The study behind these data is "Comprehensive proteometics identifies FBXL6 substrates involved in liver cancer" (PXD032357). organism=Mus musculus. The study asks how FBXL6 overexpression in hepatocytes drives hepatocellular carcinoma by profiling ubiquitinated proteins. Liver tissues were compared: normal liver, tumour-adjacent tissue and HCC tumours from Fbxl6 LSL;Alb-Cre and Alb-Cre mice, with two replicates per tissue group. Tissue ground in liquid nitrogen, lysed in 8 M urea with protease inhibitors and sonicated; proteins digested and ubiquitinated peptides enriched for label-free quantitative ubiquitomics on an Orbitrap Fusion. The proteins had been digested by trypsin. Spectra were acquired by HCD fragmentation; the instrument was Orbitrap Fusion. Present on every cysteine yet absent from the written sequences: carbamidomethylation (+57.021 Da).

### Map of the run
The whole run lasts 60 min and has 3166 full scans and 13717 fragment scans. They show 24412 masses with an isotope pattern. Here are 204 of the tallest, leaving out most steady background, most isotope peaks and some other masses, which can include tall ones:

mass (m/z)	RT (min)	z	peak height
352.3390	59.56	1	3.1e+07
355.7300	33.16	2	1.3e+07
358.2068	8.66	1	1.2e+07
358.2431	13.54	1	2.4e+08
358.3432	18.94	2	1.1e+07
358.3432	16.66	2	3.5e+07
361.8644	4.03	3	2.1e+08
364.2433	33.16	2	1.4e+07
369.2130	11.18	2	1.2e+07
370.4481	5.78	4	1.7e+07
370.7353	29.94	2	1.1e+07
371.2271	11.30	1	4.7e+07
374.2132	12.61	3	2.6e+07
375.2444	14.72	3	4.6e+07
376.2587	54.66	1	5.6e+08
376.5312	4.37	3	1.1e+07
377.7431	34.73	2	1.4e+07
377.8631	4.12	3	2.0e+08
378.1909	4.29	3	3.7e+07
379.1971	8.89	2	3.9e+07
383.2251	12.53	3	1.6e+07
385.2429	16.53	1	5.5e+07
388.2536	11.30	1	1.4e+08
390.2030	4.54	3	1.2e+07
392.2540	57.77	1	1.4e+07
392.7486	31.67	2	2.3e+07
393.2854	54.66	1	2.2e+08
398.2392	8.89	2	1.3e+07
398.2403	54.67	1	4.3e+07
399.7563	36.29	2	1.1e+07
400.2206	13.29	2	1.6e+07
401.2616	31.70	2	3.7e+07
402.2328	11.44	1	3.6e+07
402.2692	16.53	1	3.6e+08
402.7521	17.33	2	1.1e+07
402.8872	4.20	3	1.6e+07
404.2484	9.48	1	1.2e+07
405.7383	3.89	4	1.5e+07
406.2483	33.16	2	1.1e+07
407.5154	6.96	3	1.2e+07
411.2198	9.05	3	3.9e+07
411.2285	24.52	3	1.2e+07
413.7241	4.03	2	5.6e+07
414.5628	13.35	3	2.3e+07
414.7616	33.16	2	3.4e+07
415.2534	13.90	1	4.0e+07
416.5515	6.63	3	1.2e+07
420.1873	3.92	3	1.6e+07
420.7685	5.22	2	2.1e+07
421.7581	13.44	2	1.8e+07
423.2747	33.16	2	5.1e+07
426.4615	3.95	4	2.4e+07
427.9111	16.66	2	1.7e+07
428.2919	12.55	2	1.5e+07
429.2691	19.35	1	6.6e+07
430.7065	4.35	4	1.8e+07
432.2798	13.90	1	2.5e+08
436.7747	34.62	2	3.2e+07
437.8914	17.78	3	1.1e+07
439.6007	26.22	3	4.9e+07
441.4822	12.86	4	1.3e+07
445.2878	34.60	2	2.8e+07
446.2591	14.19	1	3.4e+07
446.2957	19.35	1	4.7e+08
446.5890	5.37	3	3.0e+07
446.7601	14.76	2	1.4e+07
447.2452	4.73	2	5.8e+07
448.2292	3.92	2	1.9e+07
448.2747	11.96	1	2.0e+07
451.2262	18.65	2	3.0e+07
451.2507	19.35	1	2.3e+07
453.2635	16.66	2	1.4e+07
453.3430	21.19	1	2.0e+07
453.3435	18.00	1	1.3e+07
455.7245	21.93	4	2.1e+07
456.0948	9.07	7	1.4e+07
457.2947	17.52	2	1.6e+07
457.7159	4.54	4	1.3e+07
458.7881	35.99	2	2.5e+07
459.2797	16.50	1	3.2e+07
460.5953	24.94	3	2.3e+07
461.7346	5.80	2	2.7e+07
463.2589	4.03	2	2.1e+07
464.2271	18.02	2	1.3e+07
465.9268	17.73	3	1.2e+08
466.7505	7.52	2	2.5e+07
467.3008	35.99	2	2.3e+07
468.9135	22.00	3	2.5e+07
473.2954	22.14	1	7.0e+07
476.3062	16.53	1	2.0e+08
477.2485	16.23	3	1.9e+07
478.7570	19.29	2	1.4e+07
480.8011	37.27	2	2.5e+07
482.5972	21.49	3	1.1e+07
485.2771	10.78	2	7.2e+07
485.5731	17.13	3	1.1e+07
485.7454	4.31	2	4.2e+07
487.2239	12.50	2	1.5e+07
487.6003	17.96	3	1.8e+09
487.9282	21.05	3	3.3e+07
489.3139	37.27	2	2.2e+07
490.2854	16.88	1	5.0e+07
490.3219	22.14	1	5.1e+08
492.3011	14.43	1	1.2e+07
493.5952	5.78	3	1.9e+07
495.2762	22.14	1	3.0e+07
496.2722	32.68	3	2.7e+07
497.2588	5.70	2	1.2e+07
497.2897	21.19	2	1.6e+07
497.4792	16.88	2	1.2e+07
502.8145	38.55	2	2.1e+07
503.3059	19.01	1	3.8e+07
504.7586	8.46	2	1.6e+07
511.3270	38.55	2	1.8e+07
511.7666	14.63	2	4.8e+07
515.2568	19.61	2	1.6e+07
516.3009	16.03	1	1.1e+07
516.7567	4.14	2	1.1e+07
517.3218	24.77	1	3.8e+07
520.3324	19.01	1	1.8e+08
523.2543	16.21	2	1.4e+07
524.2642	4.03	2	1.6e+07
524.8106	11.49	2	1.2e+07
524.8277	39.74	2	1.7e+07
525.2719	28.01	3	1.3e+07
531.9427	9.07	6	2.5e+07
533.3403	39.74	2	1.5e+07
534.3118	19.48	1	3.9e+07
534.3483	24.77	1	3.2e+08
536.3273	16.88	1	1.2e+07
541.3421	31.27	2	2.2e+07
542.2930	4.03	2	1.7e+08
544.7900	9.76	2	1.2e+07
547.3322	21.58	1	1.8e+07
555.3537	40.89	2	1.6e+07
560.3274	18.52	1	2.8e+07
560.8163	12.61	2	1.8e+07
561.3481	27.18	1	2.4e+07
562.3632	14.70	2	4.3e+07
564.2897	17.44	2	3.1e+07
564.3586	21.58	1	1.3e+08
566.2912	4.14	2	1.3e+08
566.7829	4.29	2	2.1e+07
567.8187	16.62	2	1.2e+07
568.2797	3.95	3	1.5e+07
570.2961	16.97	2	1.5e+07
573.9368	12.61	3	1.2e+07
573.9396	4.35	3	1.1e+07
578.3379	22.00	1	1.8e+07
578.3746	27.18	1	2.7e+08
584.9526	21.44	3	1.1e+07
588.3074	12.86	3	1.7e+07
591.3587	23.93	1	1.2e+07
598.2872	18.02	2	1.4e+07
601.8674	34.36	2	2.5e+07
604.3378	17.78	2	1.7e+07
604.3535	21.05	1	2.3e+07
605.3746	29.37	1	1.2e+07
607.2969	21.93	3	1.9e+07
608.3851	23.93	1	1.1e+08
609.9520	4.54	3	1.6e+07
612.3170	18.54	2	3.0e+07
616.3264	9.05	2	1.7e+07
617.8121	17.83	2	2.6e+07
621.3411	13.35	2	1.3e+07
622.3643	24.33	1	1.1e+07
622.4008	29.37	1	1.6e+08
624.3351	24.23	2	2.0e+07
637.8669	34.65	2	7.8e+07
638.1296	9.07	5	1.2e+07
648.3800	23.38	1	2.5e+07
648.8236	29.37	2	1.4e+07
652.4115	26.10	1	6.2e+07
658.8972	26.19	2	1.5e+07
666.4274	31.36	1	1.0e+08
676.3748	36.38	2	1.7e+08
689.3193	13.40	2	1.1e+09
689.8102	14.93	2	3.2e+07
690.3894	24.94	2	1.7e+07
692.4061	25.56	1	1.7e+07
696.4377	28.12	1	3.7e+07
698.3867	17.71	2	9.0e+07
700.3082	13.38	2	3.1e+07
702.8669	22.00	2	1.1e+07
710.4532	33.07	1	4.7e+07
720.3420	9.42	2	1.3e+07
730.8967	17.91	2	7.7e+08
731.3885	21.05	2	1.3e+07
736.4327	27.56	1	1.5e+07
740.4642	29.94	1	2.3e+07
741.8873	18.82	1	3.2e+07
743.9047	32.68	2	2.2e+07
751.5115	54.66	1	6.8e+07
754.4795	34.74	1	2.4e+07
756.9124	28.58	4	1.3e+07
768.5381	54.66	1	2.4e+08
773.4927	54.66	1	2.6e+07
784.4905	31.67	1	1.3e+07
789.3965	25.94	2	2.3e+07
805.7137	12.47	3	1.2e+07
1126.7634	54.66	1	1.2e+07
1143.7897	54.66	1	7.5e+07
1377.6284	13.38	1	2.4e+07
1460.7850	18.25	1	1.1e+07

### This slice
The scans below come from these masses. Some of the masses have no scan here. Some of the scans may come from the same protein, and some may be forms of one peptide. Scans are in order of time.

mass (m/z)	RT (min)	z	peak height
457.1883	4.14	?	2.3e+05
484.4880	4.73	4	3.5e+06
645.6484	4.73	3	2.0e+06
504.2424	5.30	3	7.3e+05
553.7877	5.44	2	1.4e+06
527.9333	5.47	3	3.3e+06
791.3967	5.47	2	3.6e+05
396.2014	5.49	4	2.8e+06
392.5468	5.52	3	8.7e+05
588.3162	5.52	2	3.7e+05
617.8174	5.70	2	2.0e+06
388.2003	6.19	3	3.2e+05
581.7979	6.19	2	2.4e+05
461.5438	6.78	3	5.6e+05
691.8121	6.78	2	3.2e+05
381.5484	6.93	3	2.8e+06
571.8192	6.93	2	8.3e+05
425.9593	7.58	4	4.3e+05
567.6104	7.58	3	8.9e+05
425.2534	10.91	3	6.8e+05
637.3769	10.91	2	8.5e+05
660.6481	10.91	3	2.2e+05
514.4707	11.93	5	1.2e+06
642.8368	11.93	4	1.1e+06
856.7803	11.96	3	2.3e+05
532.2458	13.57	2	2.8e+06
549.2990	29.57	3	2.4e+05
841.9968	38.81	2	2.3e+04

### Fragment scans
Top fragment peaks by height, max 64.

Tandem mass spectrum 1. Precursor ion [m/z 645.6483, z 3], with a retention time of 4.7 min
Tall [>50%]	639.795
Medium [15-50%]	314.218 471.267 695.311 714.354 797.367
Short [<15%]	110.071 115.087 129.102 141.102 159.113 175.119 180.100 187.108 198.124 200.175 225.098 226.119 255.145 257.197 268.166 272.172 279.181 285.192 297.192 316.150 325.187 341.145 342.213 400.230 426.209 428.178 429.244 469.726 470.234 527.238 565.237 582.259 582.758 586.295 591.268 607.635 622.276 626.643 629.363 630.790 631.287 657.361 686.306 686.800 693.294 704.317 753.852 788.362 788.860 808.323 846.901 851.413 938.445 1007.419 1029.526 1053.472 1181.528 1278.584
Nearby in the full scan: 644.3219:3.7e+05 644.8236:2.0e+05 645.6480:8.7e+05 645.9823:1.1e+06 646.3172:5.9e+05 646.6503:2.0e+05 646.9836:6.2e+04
Peak annotations: 175.119 y1; 272.172 y2; 400.230 y3; 471.267 y4; 586.295 y5; 714.354 y6; 851.413 y7; 426.209 y7²⁺; 938.445 y8; 469.726 y8²⁺; 1053.472 y9; 527.238 y9²⁺; 1181.528 y10; 591.268 y10²⁺; 1278.584 y11; 639.795 y11²⁺; 704.317 y12²⁺; 753.852 y13²⁺; 797.367 y14²⁺; 846.901 y15²⁺; 342.213 b2; 429.244 b3; 657.361 b5; 255.145 y2-NH3; 582.259 y10-H2O²⁺; 582.758 y10-NH3²⁺; 630.790 y11-H2O²⁺; 631.287 y11-NH3²⁺; 695.311 y12-H2O²⁺; 788.362 y14-H2O²⁺; 788.860 y14-NH3²⁺; 325.187 b2-NH3; 314.218 a2; 629.363 a5; 159.113 int VS-CO; 187.108 int VS; 198.124 int PQ-CO; 225.098 int SH; 226.119 int PQ; 316.150 int SVE; 341.145 int PQD; 428.178 int PQDS; 565.237 int PQDSH; 693.294 int PQDSHQ; 110.071 H immonium
Best match: K(gg)VSVEPQDSHQDAQPR
ID confidence: 99%
Source protein: Solute carrier organic anion transporter family member 2B1 (Slco2b1, Q8BXB6)

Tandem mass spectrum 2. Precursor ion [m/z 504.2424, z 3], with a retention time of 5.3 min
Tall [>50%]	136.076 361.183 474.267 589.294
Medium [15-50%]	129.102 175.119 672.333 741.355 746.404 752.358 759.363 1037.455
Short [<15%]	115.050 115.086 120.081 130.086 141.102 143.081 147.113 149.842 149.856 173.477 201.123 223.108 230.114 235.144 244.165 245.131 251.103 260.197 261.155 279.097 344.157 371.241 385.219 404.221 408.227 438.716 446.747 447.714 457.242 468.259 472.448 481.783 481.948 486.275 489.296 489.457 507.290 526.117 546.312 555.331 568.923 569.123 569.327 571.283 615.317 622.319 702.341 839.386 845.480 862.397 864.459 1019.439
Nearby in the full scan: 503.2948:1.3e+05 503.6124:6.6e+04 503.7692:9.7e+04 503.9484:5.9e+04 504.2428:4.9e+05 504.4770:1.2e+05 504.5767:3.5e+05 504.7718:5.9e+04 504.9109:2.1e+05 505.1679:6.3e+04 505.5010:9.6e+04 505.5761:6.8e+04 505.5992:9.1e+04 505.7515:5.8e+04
Peak annotations: 175.119 y1; 361.183 y3; 474.267 y4; 589.294 y5; 752.358 y6; 839.386 y7; 371.241 b2; 615.317 b4; 672.333 b5; 759.363 b6; 1037.455 b8; 344.157 y3-NH3; 457.242 y4-NH3; 571.283 y5-H2O; 468.259 b3-H2O; 741.355 b6-H2O; 1019.439 b8-H2O; 223.108 int SY-CO; 251.103 int SY; 279.097 int YD; 136.076 Y immonium
Best match: KK(gg)DEGSYDLGER
ID confidence: 95%
Lower-ranked matches: K(gg)KDEGSYDLGER 5%
Same sequence; the site is what is uncertain.
Source protein: Syndecan-2 (Sdc2, P43407)

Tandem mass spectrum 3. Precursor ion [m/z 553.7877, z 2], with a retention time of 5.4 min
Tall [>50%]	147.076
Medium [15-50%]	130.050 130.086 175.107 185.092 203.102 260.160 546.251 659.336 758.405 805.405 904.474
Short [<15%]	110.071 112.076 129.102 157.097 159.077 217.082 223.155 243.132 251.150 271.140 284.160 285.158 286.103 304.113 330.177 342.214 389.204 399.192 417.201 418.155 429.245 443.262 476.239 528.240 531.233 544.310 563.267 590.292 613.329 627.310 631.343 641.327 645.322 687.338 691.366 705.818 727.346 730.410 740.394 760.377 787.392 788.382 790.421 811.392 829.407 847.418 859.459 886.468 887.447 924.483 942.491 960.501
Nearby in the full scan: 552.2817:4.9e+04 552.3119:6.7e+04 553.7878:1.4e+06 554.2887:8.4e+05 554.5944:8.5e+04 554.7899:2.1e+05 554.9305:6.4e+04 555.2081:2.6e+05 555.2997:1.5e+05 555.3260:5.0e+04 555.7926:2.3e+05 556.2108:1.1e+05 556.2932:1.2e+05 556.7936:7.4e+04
Peak annotations: 147.076 y1; 260.160 y2; 389.204 y3; 476.239 y4; 563.267 y5; 805.405 y6; 904.474 y7; 203.102 b2; 544.310 b4; 631.343 b5; 847.418 b7; 960.501 b8; 130.050 y1-NH3; 243.132 y2-NH3; 787.392 y6-H2O; 788.382 y6-NH3; 886.468 y7-H2O; 887.447 y7-NH3; 185.092 b2-H2O; 284.160 b3-H2O; 613.329 b5-H2O; 829.407 b7-H2O; 942.491 b8-H2O; 175.107 a2; 217.082 int SE; 286.103 int SSE-H2O; 304.113 int SSE; 330.177 int K(gg)S; 342.214 int VK(gg); 417.201 int SSEL; 429.245 int VK(gg)S; 443.262 int TVK(gg); 546.251 int K(gg)SSE
Best match: TTVK(gg)SSELQ
ID confidence: 99%
Source protein: Solute carrier organic anion transporter family member 2B1 (Slco2b1, Q8BXB6)

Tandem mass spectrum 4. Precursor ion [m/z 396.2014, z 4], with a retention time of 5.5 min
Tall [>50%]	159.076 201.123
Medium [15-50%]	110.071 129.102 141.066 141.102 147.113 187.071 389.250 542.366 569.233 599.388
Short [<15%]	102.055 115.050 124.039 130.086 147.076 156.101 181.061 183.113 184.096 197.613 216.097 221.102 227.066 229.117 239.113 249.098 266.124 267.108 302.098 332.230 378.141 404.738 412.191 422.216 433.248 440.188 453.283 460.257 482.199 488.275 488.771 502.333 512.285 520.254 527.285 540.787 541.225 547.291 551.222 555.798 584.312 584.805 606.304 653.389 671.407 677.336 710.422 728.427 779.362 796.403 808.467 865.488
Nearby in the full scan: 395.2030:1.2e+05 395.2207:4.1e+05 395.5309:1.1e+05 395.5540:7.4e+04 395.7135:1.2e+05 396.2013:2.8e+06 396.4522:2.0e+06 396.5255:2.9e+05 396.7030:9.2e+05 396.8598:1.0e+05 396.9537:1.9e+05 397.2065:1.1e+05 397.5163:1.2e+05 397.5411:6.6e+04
Peak annotations: 147.113 y1; 389.250 y2; 502.333 y3; 599.388 y4; 728.427 y5; 865.488 y6; 433.248 y6²⁺; 540.787 y8²⁺; 584.312 y9²⁺; 187.071 b2; 302.098 b3; 129.102 y1-H2O; 130.086 y1-NH3; 710.422 y5-H2O; 488.275 y7-H2O²⁺; 159.076 a2; 440.188 int SSQH; 453.283 int PLK(gg); 482.199 int SQHE; 102.055 E immonium; 110.071 H immonium
Best match: GEDLSSQHEPLK(gg)K
ID confidence: 99%
Source protein: Solute carrier organic anion transporter family member 2B1 (Slco2b1, Q8BXB6)

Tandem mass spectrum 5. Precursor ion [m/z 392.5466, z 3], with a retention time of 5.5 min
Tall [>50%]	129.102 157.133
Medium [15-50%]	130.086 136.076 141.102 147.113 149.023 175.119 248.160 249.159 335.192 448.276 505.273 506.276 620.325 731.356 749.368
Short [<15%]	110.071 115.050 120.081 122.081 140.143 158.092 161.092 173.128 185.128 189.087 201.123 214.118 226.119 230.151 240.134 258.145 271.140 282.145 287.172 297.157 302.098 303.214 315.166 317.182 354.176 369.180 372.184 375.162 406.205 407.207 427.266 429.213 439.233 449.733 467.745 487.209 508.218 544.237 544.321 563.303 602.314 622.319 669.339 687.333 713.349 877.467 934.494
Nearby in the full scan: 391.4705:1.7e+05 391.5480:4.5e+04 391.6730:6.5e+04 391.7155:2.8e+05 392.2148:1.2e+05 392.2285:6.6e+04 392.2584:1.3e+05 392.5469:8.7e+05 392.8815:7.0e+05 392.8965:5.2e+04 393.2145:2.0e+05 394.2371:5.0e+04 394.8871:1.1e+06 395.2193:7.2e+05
Peak annotations: 147.113 y1; 248.160 y2; 335.192 y3; 448.276 y4; 563.303 y5; 620.325 y6; 749.368 y7; 185.128 b2; 427.266 b3; 129.102 y1-H2O; 130.086 y1-NH3; 230.151 y2-H2O; 317.182 y3-H2O; 602.314 y6-H2O; 731.356 y7-H2O; 157.133 a2; 161.092 int ST-CO; 173.128 int LS-CO; 189.087 int ST; 201.123 int LS; 302.098 int EGD; 354.176 int K(gg)E-H2O; 372.184 int K(gg)E; 544.237 int K(gg)EGD
Best match: AIK(gg)EGDLSTK
ID confidence: 99%
Source protein: Protein-glutamine gamma-glutamyltransferase 2 (Tgm2, P21981)

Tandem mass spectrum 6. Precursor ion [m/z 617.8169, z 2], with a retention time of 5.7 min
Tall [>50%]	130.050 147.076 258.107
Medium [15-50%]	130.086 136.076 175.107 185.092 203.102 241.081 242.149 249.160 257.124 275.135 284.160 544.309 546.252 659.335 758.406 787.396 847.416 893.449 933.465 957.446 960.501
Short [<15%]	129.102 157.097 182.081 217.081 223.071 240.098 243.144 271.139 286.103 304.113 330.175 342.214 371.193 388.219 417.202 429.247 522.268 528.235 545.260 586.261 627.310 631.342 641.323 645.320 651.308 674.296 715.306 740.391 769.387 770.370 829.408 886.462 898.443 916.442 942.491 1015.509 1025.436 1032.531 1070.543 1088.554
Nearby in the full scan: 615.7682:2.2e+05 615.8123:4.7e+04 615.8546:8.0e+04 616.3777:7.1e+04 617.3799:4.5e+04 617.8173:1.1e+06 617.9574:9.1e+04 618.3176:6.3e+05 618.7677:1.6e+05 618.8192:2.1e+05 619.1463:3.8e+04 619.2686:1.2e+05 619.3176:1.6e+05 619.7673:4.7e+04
Relative to scan 3, this peptide measures about 128.06 Da heavier. Shared peaks include that scan's b2, b4, b5, b7, b8 and y1. Shifted by that mass: that scan's y2 to 388.219 (y3 here), y6 to 933.465 (y7 here), y7 to 1032.531 (y8 here).
Peak annotations: 147.076 y1; 275.135 y2; 388.219 y3; 933.465 y7; 1032.531 y8; 203.102 b2; 544.309 b4; 631.342 b5; 847.416 b7; 960.501 b8; 1088.554 b9; 130.050 y1-NH3; 257.124 y2-H2O; 258.107 y2-NH3; 371.193 y3-NH3; 674.296 y6-NH3; 916.442 y7-NH3; 1015.509 y8-NH3; 185.092 b2-H2O; 284.160 b3-H2O; 829.408 b7-H2O; 942.491 b8-H2O; 1070.543 b9-H2O; 175.107 a2; 217.081 int SE; 242.149 int LQ; 286.103 int SSE-H2O; 304.113 int SSE; 330.175 int K(gg)S; 342.214 int VK(gg); 429.247 int VK(gg)S; 546.252 int K(gg)SSE
Best match: TTVK(gg)SSELQQ
ID confidence: 99%
Source protein: Solute carrier organic anion transporter family member 2B1 (Slco2b1, Q8BXB6)

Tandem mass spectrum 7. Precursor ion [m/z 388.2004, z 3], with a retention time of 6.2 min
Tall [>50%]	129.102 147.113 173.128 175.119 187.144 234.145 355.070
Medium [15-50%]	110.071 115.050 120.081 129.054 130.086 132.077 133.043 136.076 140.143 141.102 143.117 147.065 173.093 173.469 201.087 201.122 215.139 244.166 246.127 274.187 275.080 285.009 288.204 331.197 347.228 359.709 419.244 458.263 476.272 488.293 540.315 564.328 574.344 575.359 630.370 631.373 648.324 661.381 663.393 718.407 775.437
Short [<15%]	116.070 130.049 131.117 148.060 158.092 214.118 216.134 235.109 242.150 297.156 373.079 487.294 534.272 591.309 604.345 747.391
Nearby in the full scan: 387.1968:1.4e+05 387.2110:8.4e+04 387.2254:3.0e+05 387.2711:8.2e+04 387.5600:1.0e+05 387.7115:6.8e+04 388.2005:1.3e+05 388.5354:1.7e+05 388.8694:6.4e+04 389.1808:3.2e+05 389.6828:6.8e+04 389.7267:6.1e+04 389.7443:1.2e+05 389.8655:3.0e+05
Peak annotations: 147.113 y1; 234.145 y2; 347.228 y3; 476.272 y4; 718.407 y5; 359.709 y5²⁺; 775.437 y6; 275.080 b2; 129.102 y1-H2O; 130.086 y1-NH3; 216.134 y2-H2O; 458.263 y4-H2O; 133.043 C(cam) immonium
Best match: NCIGK(gg)ELSK
ID confidence: 99%
Source protein: Oxysterol-binding protein 1 (Osbp, Q3B7Z2)

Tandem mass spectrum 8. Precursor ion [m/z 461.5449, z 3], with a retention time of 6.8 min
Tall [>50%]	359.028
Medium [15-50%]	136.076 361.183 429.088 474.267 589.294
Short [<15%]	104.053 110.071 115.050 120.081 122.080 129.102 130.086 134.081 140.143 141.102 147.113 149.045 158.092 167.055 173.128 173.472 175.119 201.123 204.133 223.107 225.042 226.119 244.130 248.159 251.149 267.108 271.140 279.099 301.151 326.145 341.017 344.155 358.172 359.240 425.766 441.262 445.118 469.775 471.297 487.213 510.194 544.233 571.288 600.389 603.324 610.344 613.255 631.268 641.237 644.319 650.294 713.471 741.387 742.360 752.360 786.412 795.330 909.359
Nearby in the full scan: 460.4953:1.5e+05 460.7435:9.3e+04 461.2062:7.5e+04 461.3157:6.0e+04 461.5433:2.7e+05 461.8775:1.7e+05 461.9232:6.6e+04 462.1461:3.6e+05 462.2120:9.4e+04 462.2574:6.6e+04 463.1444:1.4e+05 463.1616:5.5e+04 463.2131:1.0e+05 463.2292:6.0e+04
Against scan 2, the neutral mass is about 128.09 Da lighter. Recurring here: that scan's y1, y3, y4, y5 and y6. Shifted by that mass: scan 2's b4 to 487.213 (b3 here), b5 to 544.233 (b4 here), b6 to 631.268 (b5 here), b8 to 909.359 (b7 here).
Peak annotations: 175.119 y1; 361.183 y3; 474.267 y4; 589.294 y5; 752.360 y6; 358.172 b2; 487.213 b3; 544.233 b4; 631.268 b5; 909.359 b7; 158.092 y1-NH3; 344.155 y3-NH3; 571.288 y5-H2O; 613.255 b5-H2O; 136.076 Y immonium
Best match: K(gg)DEGSYDLGER
ID confidence: 99%
Source protein: Syndecan-2 (Sdc2, P43407)

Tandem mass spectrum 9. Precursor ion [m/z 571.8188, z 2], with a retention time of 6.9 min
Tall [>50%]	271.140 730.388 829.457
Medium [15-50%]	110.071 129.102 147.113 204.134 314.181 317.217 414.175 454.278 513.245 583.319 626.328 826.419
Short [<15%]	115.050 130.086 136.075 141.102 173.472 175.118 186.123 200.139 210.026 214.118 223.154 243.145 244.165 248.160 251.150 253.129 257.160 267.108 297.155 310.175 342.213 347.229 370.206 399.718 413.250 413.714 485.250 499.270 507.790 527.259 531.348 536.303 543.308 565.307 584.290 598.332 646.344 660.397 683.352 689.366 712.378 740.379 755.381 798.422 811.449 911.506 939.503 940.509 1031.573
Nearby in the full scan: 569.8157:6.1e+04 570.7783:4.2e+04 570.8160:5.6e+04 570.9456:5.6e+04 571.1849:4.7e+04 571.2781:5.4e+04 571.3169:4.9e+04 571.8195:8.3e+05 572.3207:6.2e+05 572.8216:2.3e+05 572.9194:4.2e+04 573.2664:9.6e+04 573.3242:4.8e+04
Peak annotations: 147.113 y1; 204.134 y2; 317.217 y3; 454.278 y4; 583.319 y5; 730.388 y6; 829.457 y7; 536.303 y8²⁺; 314.181 b2; 413.250 b3; 689.366 b5; 826.419 b6; 413.714 b6²⁺; 939.503 b7; 129.102 y1-H2O; 130.086 y1-NH3; 186.123 y2-H2O; 565.307 y5-H2O; 712.378 y6-H2O; 811.449 y7-H2O; 297.155 b2-NH3; 798.422 a6; 911.506 a7; 223.154 int HI-CO; 251.150 int HI; 267.108 int EH; 342.213 int K(gg)V; 414.175 int FEH; 513.245 int VFEH; 527.259 int FEHI; 110.071 H immonium; 940.509 b7 M+1
Best match: AK(gg)VFEHIGK
ID confidence: 99%
Source protein: Catalase (Cat, P24270)

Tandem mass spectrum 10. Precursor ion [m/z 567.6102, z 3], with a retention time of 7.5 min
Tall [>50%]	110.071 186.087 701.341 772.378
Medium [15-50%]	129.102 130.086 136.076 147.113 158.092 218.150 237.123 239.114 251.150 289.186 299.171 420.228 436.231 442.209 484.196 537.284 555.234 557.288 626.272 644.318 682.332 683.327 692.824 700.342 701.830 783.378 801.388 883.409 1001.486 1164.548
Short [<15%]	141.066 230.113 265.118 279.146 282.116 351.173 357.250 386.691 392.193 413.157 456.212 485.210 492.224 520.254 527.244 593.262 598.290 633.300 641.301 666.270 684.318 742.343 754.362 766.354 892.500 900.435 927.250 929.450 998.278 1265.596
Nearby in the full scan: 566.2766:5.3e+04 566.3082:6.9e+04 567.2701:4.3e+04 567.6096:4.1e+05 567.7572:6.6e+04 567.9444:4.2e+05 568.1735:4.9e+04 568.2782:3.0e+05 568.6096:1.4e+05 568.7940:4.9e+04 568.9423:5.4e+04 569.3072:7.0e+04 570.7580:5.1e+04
Peak annotations: 147.113 y1; 218.150 y2; 289.186 y3; 420.228 y4; 557.288 y5; 279.146 y5²⁺; 644.318 y6; 701.341 y7; 351.173 y7²⁺; 772.378 y8; 386.691 y8²⁺; 900.435 y9; 1001.486 y10; 1164.548 y11; 1265.596 y12; 633.300 y12²⁺; 701.830 y13²⁺; 186.087 b2; 299.171 b3; 436.231 b4; 700.342 b6; 801.388 b7; 929.450 b8; 641.301 b12²⁺; 742.343 b14²⁺; 129.102 y1-H2O; 130.086 y1-NH3; 684.318 y7-NH3; 754.362 y8-H2O; 883.409 y9-NH3; 442.209 y9-NH3²⁺; 692.824 y13-H2O²⁺; 520.254 b5-NH3; 682.332 b6-H2O; 783.378 b7-H2O; 392.193 b7-H2O²⁺; 158.092 a2; 230.113 int TQ; 237.123 int TY-CO; 239.114 int HT; 251.150 int IH; 265.118 int TY; 413.157 int GSHM; 110.071 H immonium; 136.076 Y immonium
Best match: NAIHTYTQAGSHMAAK
ID confidence: 99%
Source protein: Catalase (Cat, P24270)

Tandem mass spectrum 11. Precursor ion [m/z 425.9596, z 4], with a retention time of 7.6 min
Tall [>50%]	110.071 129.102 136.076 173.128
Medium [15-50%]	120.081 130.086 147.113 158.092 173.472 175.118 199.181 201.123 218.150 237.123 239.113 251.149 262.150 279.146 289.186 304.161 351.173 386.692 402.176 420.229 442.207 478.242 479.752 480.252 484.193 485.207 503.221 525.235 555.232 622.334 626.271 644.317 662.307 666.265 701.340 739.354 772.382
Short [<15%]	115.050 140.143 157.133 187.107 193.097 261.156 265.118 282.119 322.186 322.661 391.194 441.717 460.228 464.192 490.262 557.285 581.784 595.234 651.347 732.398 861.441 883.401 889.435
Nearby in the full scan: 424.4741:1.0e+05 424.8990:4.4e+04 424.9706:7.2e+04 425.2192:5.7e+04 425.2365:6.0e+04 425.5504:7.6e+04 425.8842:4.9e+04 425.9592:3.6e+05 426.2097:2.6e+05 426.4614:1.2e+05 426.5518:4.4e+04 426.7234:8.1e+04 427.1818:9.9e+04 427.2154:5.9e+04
The same neutral mass as scan 10, in a different charge state and at about the same time. Recurring here: that scan's y4, y5, y5²⁺, y6, y7, y7²⁺, y8 and y8²⁺.
Peak annotations: 147.113 y1; 218.150 y2; 289.186 y3; 420.229 y4; 557.285 y5; 279.146 y5²⁺; 644.317 y6; 322.661 y6²⁺; 701.340 y7; 351.173 y7²⁺; 772.382 y8; 386.692 y8²⁺; 129.102 y1-H2O; 130.086 y1-NH3; 201.123 y2-NH3; 883.401 y9-NH3; 441.717 y9-H2O²⁺; 442.207 y9-NH3²⁺; 158.092 a2; 237.123 int TY-CO; 239.113 int HT; 251.149 int IH; 265.118 int TY; 282.119 int GSH; 322.186 int AIH; 402.176 int HTY; 503.221 int HTYT; 110.071 H immonium; 136.076 Y immonium
Best match: NAIHTYTQAGSHMAAK
ID confidence: 99%
Source protein: Catalase (Cat, P24270)

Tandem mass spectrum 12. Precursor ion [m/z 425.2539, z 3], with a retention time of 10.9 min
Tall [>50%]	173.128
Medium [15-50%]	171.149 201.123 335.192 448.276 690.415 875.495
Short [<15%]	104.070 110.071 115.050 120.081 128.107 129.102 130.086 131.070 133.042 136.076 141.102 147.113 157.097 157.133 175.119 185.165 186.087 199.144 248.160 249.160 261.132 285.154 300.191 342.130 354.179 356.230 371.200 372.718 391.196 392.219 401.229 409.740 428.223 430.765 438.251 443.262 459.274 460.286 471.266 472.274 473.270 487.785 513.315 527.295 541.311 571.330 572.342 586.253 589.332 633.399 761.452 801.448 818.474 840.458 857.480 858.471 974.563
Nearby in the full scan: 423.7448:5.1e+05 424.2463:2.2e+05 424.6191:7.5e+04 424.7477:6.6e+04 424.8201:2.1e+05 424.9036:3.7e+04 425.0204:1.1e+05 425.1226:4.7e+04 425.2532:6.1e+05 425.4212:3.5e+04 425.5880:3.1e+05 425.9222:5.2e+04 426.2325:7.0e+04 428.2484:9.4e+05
Peak annotations: 147.113 y1; 248.160 y2; 335.192 y3; 448.276 y4; 690.415 y5; 818.474 y6; 409.740 y6²⁺; 875.495 y7; 438.251 y7²⁺; 974.563 y8; 487.785 y8²⁺; 201.123 b2; 300.191 b3; 129.102 y1-H2O; 130.086 y1-NH3; 801.448 y6-NH3; 401.229 y6-NH3²⁺; 857.480 y7-H2O; 858.471 y7-NH3; 173.128 a2; 157.097 int VG; 171.149 int VV-CO; 186.087 int GQ; 199.144 int VV; 285.154 int VGQ; 356.230 int K(gg)I; 428.223 int GQK(gg); 443.262 int K(gg)IS; 527.295 int VGQK(gg); 541.311 int GQK(gg)I
Best match: SLVVGQK(gg)ISTK
ID confidence: 99%
Source protein: Protein-glutamine gamma-glutamyltransferase 2 (Tgm2, P21981)

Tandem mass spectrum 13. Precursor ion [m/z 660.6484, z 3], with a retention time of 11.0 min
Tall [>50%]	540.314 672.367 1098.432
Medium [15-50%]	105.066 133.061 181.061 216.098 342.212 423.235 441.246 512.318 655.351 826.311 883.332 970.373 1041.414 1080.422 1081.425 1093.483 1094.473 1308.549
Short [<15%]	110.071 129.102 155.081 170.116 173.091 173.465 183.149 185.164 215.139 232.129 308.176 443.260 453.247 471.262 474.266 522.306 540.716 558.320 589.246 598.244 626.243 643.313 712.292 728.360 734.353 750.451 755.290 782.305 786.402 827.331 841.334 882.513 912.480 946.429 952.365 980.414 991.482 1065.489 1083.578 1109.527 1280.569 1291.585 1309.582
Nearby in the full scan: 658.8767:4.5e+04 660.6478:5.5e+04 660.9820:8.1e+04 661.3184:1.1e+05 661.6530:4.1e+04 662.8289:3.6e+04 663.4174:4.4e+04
Peak annotations: 133.061 y1; 232.129 y2; 474.266 y3; 672.367 y5; 882.513 y7; 216.098 b2; 712.292 b6; 841.334 b7; 970.373 b8; 1041.414 b9; 1098.432 b10; 598.244 b11²⁺; 952.365 b8-H2O; 1080.422 b10-H2O; 540.716 b10-H2O²⁺; 589.246 b11-H2O²⁺; 155.081 int GP; 342.212 int K(gg)V; 423.235 int PTK(gg)-H2O; 441.246 int PTK(gg); 443.260 int TK(gg)V; 540.314 int PTK(gg)V; 750.451 int PLPTK(gg)V; 110.071 H immonium; 1081.425 b10-H2O M+1
Best match: SQTEEHEEAGPLPTK(gg)VN
ID confidence: 99%
Source protein: Transmembrane protein 59 (Tmem59, Q9QY73)

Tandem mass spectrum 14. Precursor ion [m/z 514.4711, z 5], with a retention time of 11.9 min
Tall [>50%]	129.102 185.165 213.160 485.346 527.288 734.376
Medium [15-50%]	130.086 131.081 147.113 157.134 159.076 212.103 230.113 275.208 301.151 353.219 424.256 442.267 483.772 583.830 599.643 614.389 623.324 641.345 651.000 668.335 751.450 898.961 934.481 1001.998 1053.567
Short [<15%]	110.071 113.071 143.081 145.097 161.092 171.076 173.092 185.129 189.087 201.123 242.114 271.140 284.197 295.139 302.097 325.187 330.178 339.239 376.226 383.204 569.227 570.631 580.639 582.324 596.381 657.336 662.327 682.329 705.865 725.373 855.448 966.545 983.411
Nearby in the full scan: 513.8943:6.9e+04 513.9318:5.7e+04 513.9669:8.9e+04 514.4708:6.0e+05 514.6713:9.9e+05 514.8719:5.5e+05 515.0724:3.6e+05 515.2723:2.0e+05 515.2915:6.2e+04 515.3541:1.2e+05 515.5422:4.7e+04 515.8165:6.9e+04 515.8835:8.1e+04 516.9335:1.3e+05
Peak annotations: 147.113 y1; 275.208 y2; 485.346 y4; 614.389 y5; 751.450 y6; 376.226 y6²⁺; 966.545 y8; 483.772 y8²⁺; 1053.567 y9; 527.288 y9²⁺; 583.830 y10²⁺; 641.345 y11²⁺; 705.865 y12²⁺; 734.376 y13²⁺; 855.448 y14²⁺; 570.631 y14³⁺; 898.961 y15²⁺; 599.643 y15³⁺; 934.481 y16²⁺; 623.324 y16³⁺; 213.160 b2; 284.197 b3; 442.267 b5; 129.102 y1-H2O; 130.086 y1-NH3; 596.381 y5-H2O; 725.373 y13-H2O²⁺; 353.219 b4-H2O; 424.256 b5-H2O; 582.324 b7-H2O; 185.165 a2; 131.081 int AS-CO; 143.081 int AA; 145.097 int TA-CO; 157.134 int LA-CO; 159.076 int AS; 161.092 int ST-CO; 171.076 int ST-H2O; 173.092 int TA; 185.129 int LA; 189.087 int ST; 201.123 int LS; 212.103 int ASA-H2O; 230.113 int ASA; 301.151 int ASAA; 302.097 int GED; 330.178 int SK(gg); 339.239 int PLK; 110.071 H immonium
Best match: VLASAASTASK(gg)GEDLSSQHEPLKK
ID confidence: 99%
Source protein: Solute carrier organic anion transporter family member 2B1 (Slco2b1, Q8BXB6)

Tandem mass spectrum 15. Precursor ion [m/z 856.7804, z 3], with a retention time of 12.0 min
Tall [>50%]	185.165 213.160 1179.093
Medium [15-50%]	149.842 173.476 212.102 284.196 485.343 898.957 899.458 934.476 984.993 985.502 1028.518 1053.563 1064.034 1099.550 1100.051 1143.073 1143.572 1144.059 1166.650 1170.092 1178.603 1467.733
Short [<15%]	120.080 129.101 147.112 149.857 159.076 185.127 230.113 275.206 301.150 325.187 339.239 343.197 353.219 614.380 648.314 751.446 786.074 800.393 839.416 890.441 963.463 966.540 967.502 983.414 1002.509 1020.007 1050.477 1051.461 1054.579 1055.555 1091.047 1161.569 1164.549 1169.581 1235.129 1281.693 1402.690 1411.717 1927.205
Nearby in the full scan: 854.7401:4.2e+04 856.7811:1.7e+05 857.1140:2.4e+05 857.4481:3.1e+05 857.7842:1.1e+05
The same neutral mass as scan 14, at another charge and at about the same time. Shared peaks include that scan's y2, y4, y5, y6, y8, y9, y15²⁺ and y16²⁺.
Peak annotations: 147.112 y1; 275.206 y2; 485.343 y4; 614.380 y5; 751.446 y6; 966.540 y8; 1053.563 y9; 1166.650 y10; 1281.693 y11; 1467.733 y13; 898.957 y15²⁺; 934.476 y16²⁺; 984.993 y17²⁺; 1028.518 y18²⁺; 1064.034 y19²⁺; 1099.550 y20²⁺; 1143.073 y21²⁺; 1178.603 y22²⁺; 1235.129 y23²⁺; 213.160 b2; 284.196 b3; 1402.690 b14; 129.101 y1-H2O; 890.441 y15-NH3²⁺; 1020.007 y18-NH3²⁺; 1091.047 y20-NH3²⁺; 1169.581 y22-H2O²⁺; 1170.092 y22-NH3²⁺; 353.219 b4-H2O; 185.165 a2; 159.076 int AS; 185.127 int LA; 212.102 int ASA-H2O; 230.113 int ASA; 301.150 int ASAA; 339.239 int PLK; 343.197 int LASA; 899.458 y15²⁺ M+1; 985.502 y17²⁺ M+1; 1100.051 y20²⁺ M+1; 1143.572 y21²⁺ M+1
Best match: VLASAASTASK(gg)GEDLSSQHEPLKK
ID confidence: 99%
Source protein: Solute carrier organic anion transporter family member 2B1 (Slco2b1, Q8BXB6)

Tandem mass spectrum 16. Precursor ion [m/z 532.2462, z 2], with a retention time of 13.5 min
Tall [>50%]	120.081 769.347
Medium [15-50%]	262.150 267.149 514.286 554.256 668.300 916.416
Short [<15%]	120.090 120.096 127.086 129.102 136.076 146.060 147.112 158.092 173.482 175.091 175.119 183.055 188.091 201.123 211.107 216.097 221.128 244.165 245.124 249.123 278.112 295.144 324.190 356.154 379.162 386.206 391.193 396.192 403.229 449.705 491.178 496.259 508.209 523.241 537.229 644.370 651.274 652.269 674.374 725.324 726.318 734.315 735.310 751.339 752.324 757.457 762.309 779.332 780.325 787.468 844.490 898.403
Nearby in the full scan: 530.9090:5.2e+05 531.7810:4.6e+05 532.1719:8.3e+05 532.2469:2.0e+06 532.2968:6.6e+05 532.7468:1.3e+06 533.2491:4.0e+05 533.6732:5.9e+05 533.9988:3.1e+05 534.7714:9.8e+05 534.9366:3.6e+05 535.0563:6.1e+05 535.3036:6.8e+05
Peak annotations: 175.119 y1; 262.150 y2; 391.193 y3; 554.256 y4; 668.300 y5; 769.347 y6; 916.416 y7; 295.144 b2; 396.192 b3; 158.092 y1-NH3; 245.124 y2-NH3; 537.229 y4-NH3; 651.274 y5-NH3; 751.339 y6-H2O; 752.324 y6-NH3; 898.403 y7-H2O; 449.705 y7-H2O²⁺; 267.149 a2; 523.241 prec-H2O²⁺; 216.097 int TN; 221.128 int FT-CO; 249.123 int FT; 278.112 int NY; 379.162 int TNY; 120.081 F immonium; 136.076 Y immonium
Best match: FFTNYESR
ID confidence: 99%
Source protein: Pyridoxine-5'-phosphate oxidase (Pnpo, Q91XF0)

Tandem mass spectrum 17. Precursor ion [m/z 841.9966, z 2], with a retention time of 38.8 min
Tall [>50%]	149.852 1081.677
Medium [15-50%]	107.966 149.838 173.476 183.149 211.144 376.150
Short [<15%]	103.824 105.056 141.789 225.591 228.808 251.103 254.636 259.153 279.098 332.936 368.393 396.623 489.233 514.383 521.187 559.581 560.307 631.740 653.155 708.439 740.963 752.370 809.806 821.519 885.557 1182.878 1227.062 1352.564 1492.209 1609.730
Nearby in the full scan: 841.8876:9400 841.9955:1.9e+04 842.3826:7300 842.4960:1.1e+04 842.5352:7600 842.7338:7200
Peak annotations: 885.557 y7; 1081.677 y9; 279.098 b2; 376.150 b3; 489.233 b4; 251.103 a2; 708.439 int PVGK(gg)LV
Best match: DYPLIPVGK(gg)LVLNK
ID confidence: 60%
Lower-ranked matches: DYPLIPVGKLVLNK(gg) 30%
Same sequence; the site is what is uncertain.
Source protein: Catalase (Cat, P24270)

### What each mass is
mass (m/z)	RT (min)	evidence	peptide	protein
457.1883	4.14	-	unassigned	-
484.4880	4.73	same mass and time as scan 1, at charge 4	K(gg)VSVEPQDSHQDAQPR	Slco2b1
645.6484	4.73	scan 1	K(gg)VSVEPQDSHQDAQPR	Slco2b1
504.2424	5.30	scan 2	KK(gg)DEGSYDLGER (site uncertain)	Sdc2
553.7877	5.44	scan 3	TTVK(gg)SSELQ	Slco2b1
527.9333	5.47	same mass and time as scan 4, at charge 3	GEDLSSQHEPLK(gg)K	Slco2b1
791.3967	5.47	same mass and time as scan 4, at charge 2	GEDLSSQHEPLK(gg)K	Slco2b1
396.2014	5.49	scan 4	GEDLSSQHEPLK(gg)K	Slco2b1
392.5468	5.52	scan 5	AIK(gg)EGDLSTK	Tgm2
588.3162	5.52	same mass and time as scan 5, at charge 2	AIK(gg)EGDLSTK	Tgm2
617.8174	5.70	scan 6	TTVK(gg)SSELQQ	Slco2b1
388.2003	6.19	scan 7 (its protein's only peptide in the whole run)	NCIGK(gg)ELSK	Osbp (rests on one peptide)
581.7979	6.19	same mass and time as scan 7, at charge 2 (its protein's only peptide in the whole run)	NCIGK(gg)ELSK	Osbp (rests on one peptide)
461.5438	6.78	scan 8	K(gg)DEGSYDLGER	Sdc2
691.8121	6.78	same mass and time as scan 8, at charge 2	K(gg)DEGSYDLGER	Sdc2
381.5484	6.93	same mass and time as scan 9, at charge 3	AK(gg)VFEHIGK	Cat
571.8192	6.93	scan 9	AK(gg)VFEHIGK	Cat
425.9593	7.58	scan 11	NAIHTYTQAGSHMAAK	Cat
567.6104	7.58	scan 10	NAIHTYTQAGSHMAAK	Cat
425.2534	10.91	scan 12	SLVVGQK(gg)ISTK	Tgm2
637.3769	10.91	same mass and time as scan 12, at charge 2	SLVVGQK(gg)ISTK	Tgm2
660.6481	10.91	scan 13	SQTEEHEEAGPLPTK(gg)VN	Tmem59
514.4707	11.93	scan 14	VLASAASTASK(gg)GEDLSSQHEPLKK	Slco2b1
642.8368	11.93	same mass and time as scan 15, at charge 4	VLASAASTASK(gg)GEDLSSQHEPLKK	Slco2b1
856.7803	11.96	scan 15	VLASAASTASK(gg)GEDLSSQHEPLKK	Slco2b1
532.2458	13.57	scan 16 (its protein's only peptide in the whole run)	FFTNYESR	Pnpo (rests on one peptide)
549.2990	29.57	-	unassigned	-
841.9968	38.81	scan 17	DYPLIPVGK(gg)LVLNK (site uncertain)	Cat

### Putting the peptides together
- Scans 1, 3, 4, 6, 14 and 15: 5 peptides of Solute carrier organic anion transporter family member 2B1 (Slco2b1, Q8BXB6). These scans cover residues 19-34, 306-329 and 673-682 of its 683 residues.
- Scans 2 and 8: 2 peptides of Syndecan-2 (Sdc2, P43407). These scans cover residues 174-185 of its 202 residues.
- Scans 5 and 12: 2 peptides of Protein-glutamine gamma-glutamyltransferase 2 (Tgm2, P21981). These scans cover residues 378-387 and 419-429 of its 686 residues.
- Scans 9, 10, 11 and 17: 3 peptides of Catalase (Cat, P24270). These scans cover residues 97-105, 307-320 and 507-522 of its 527 residues.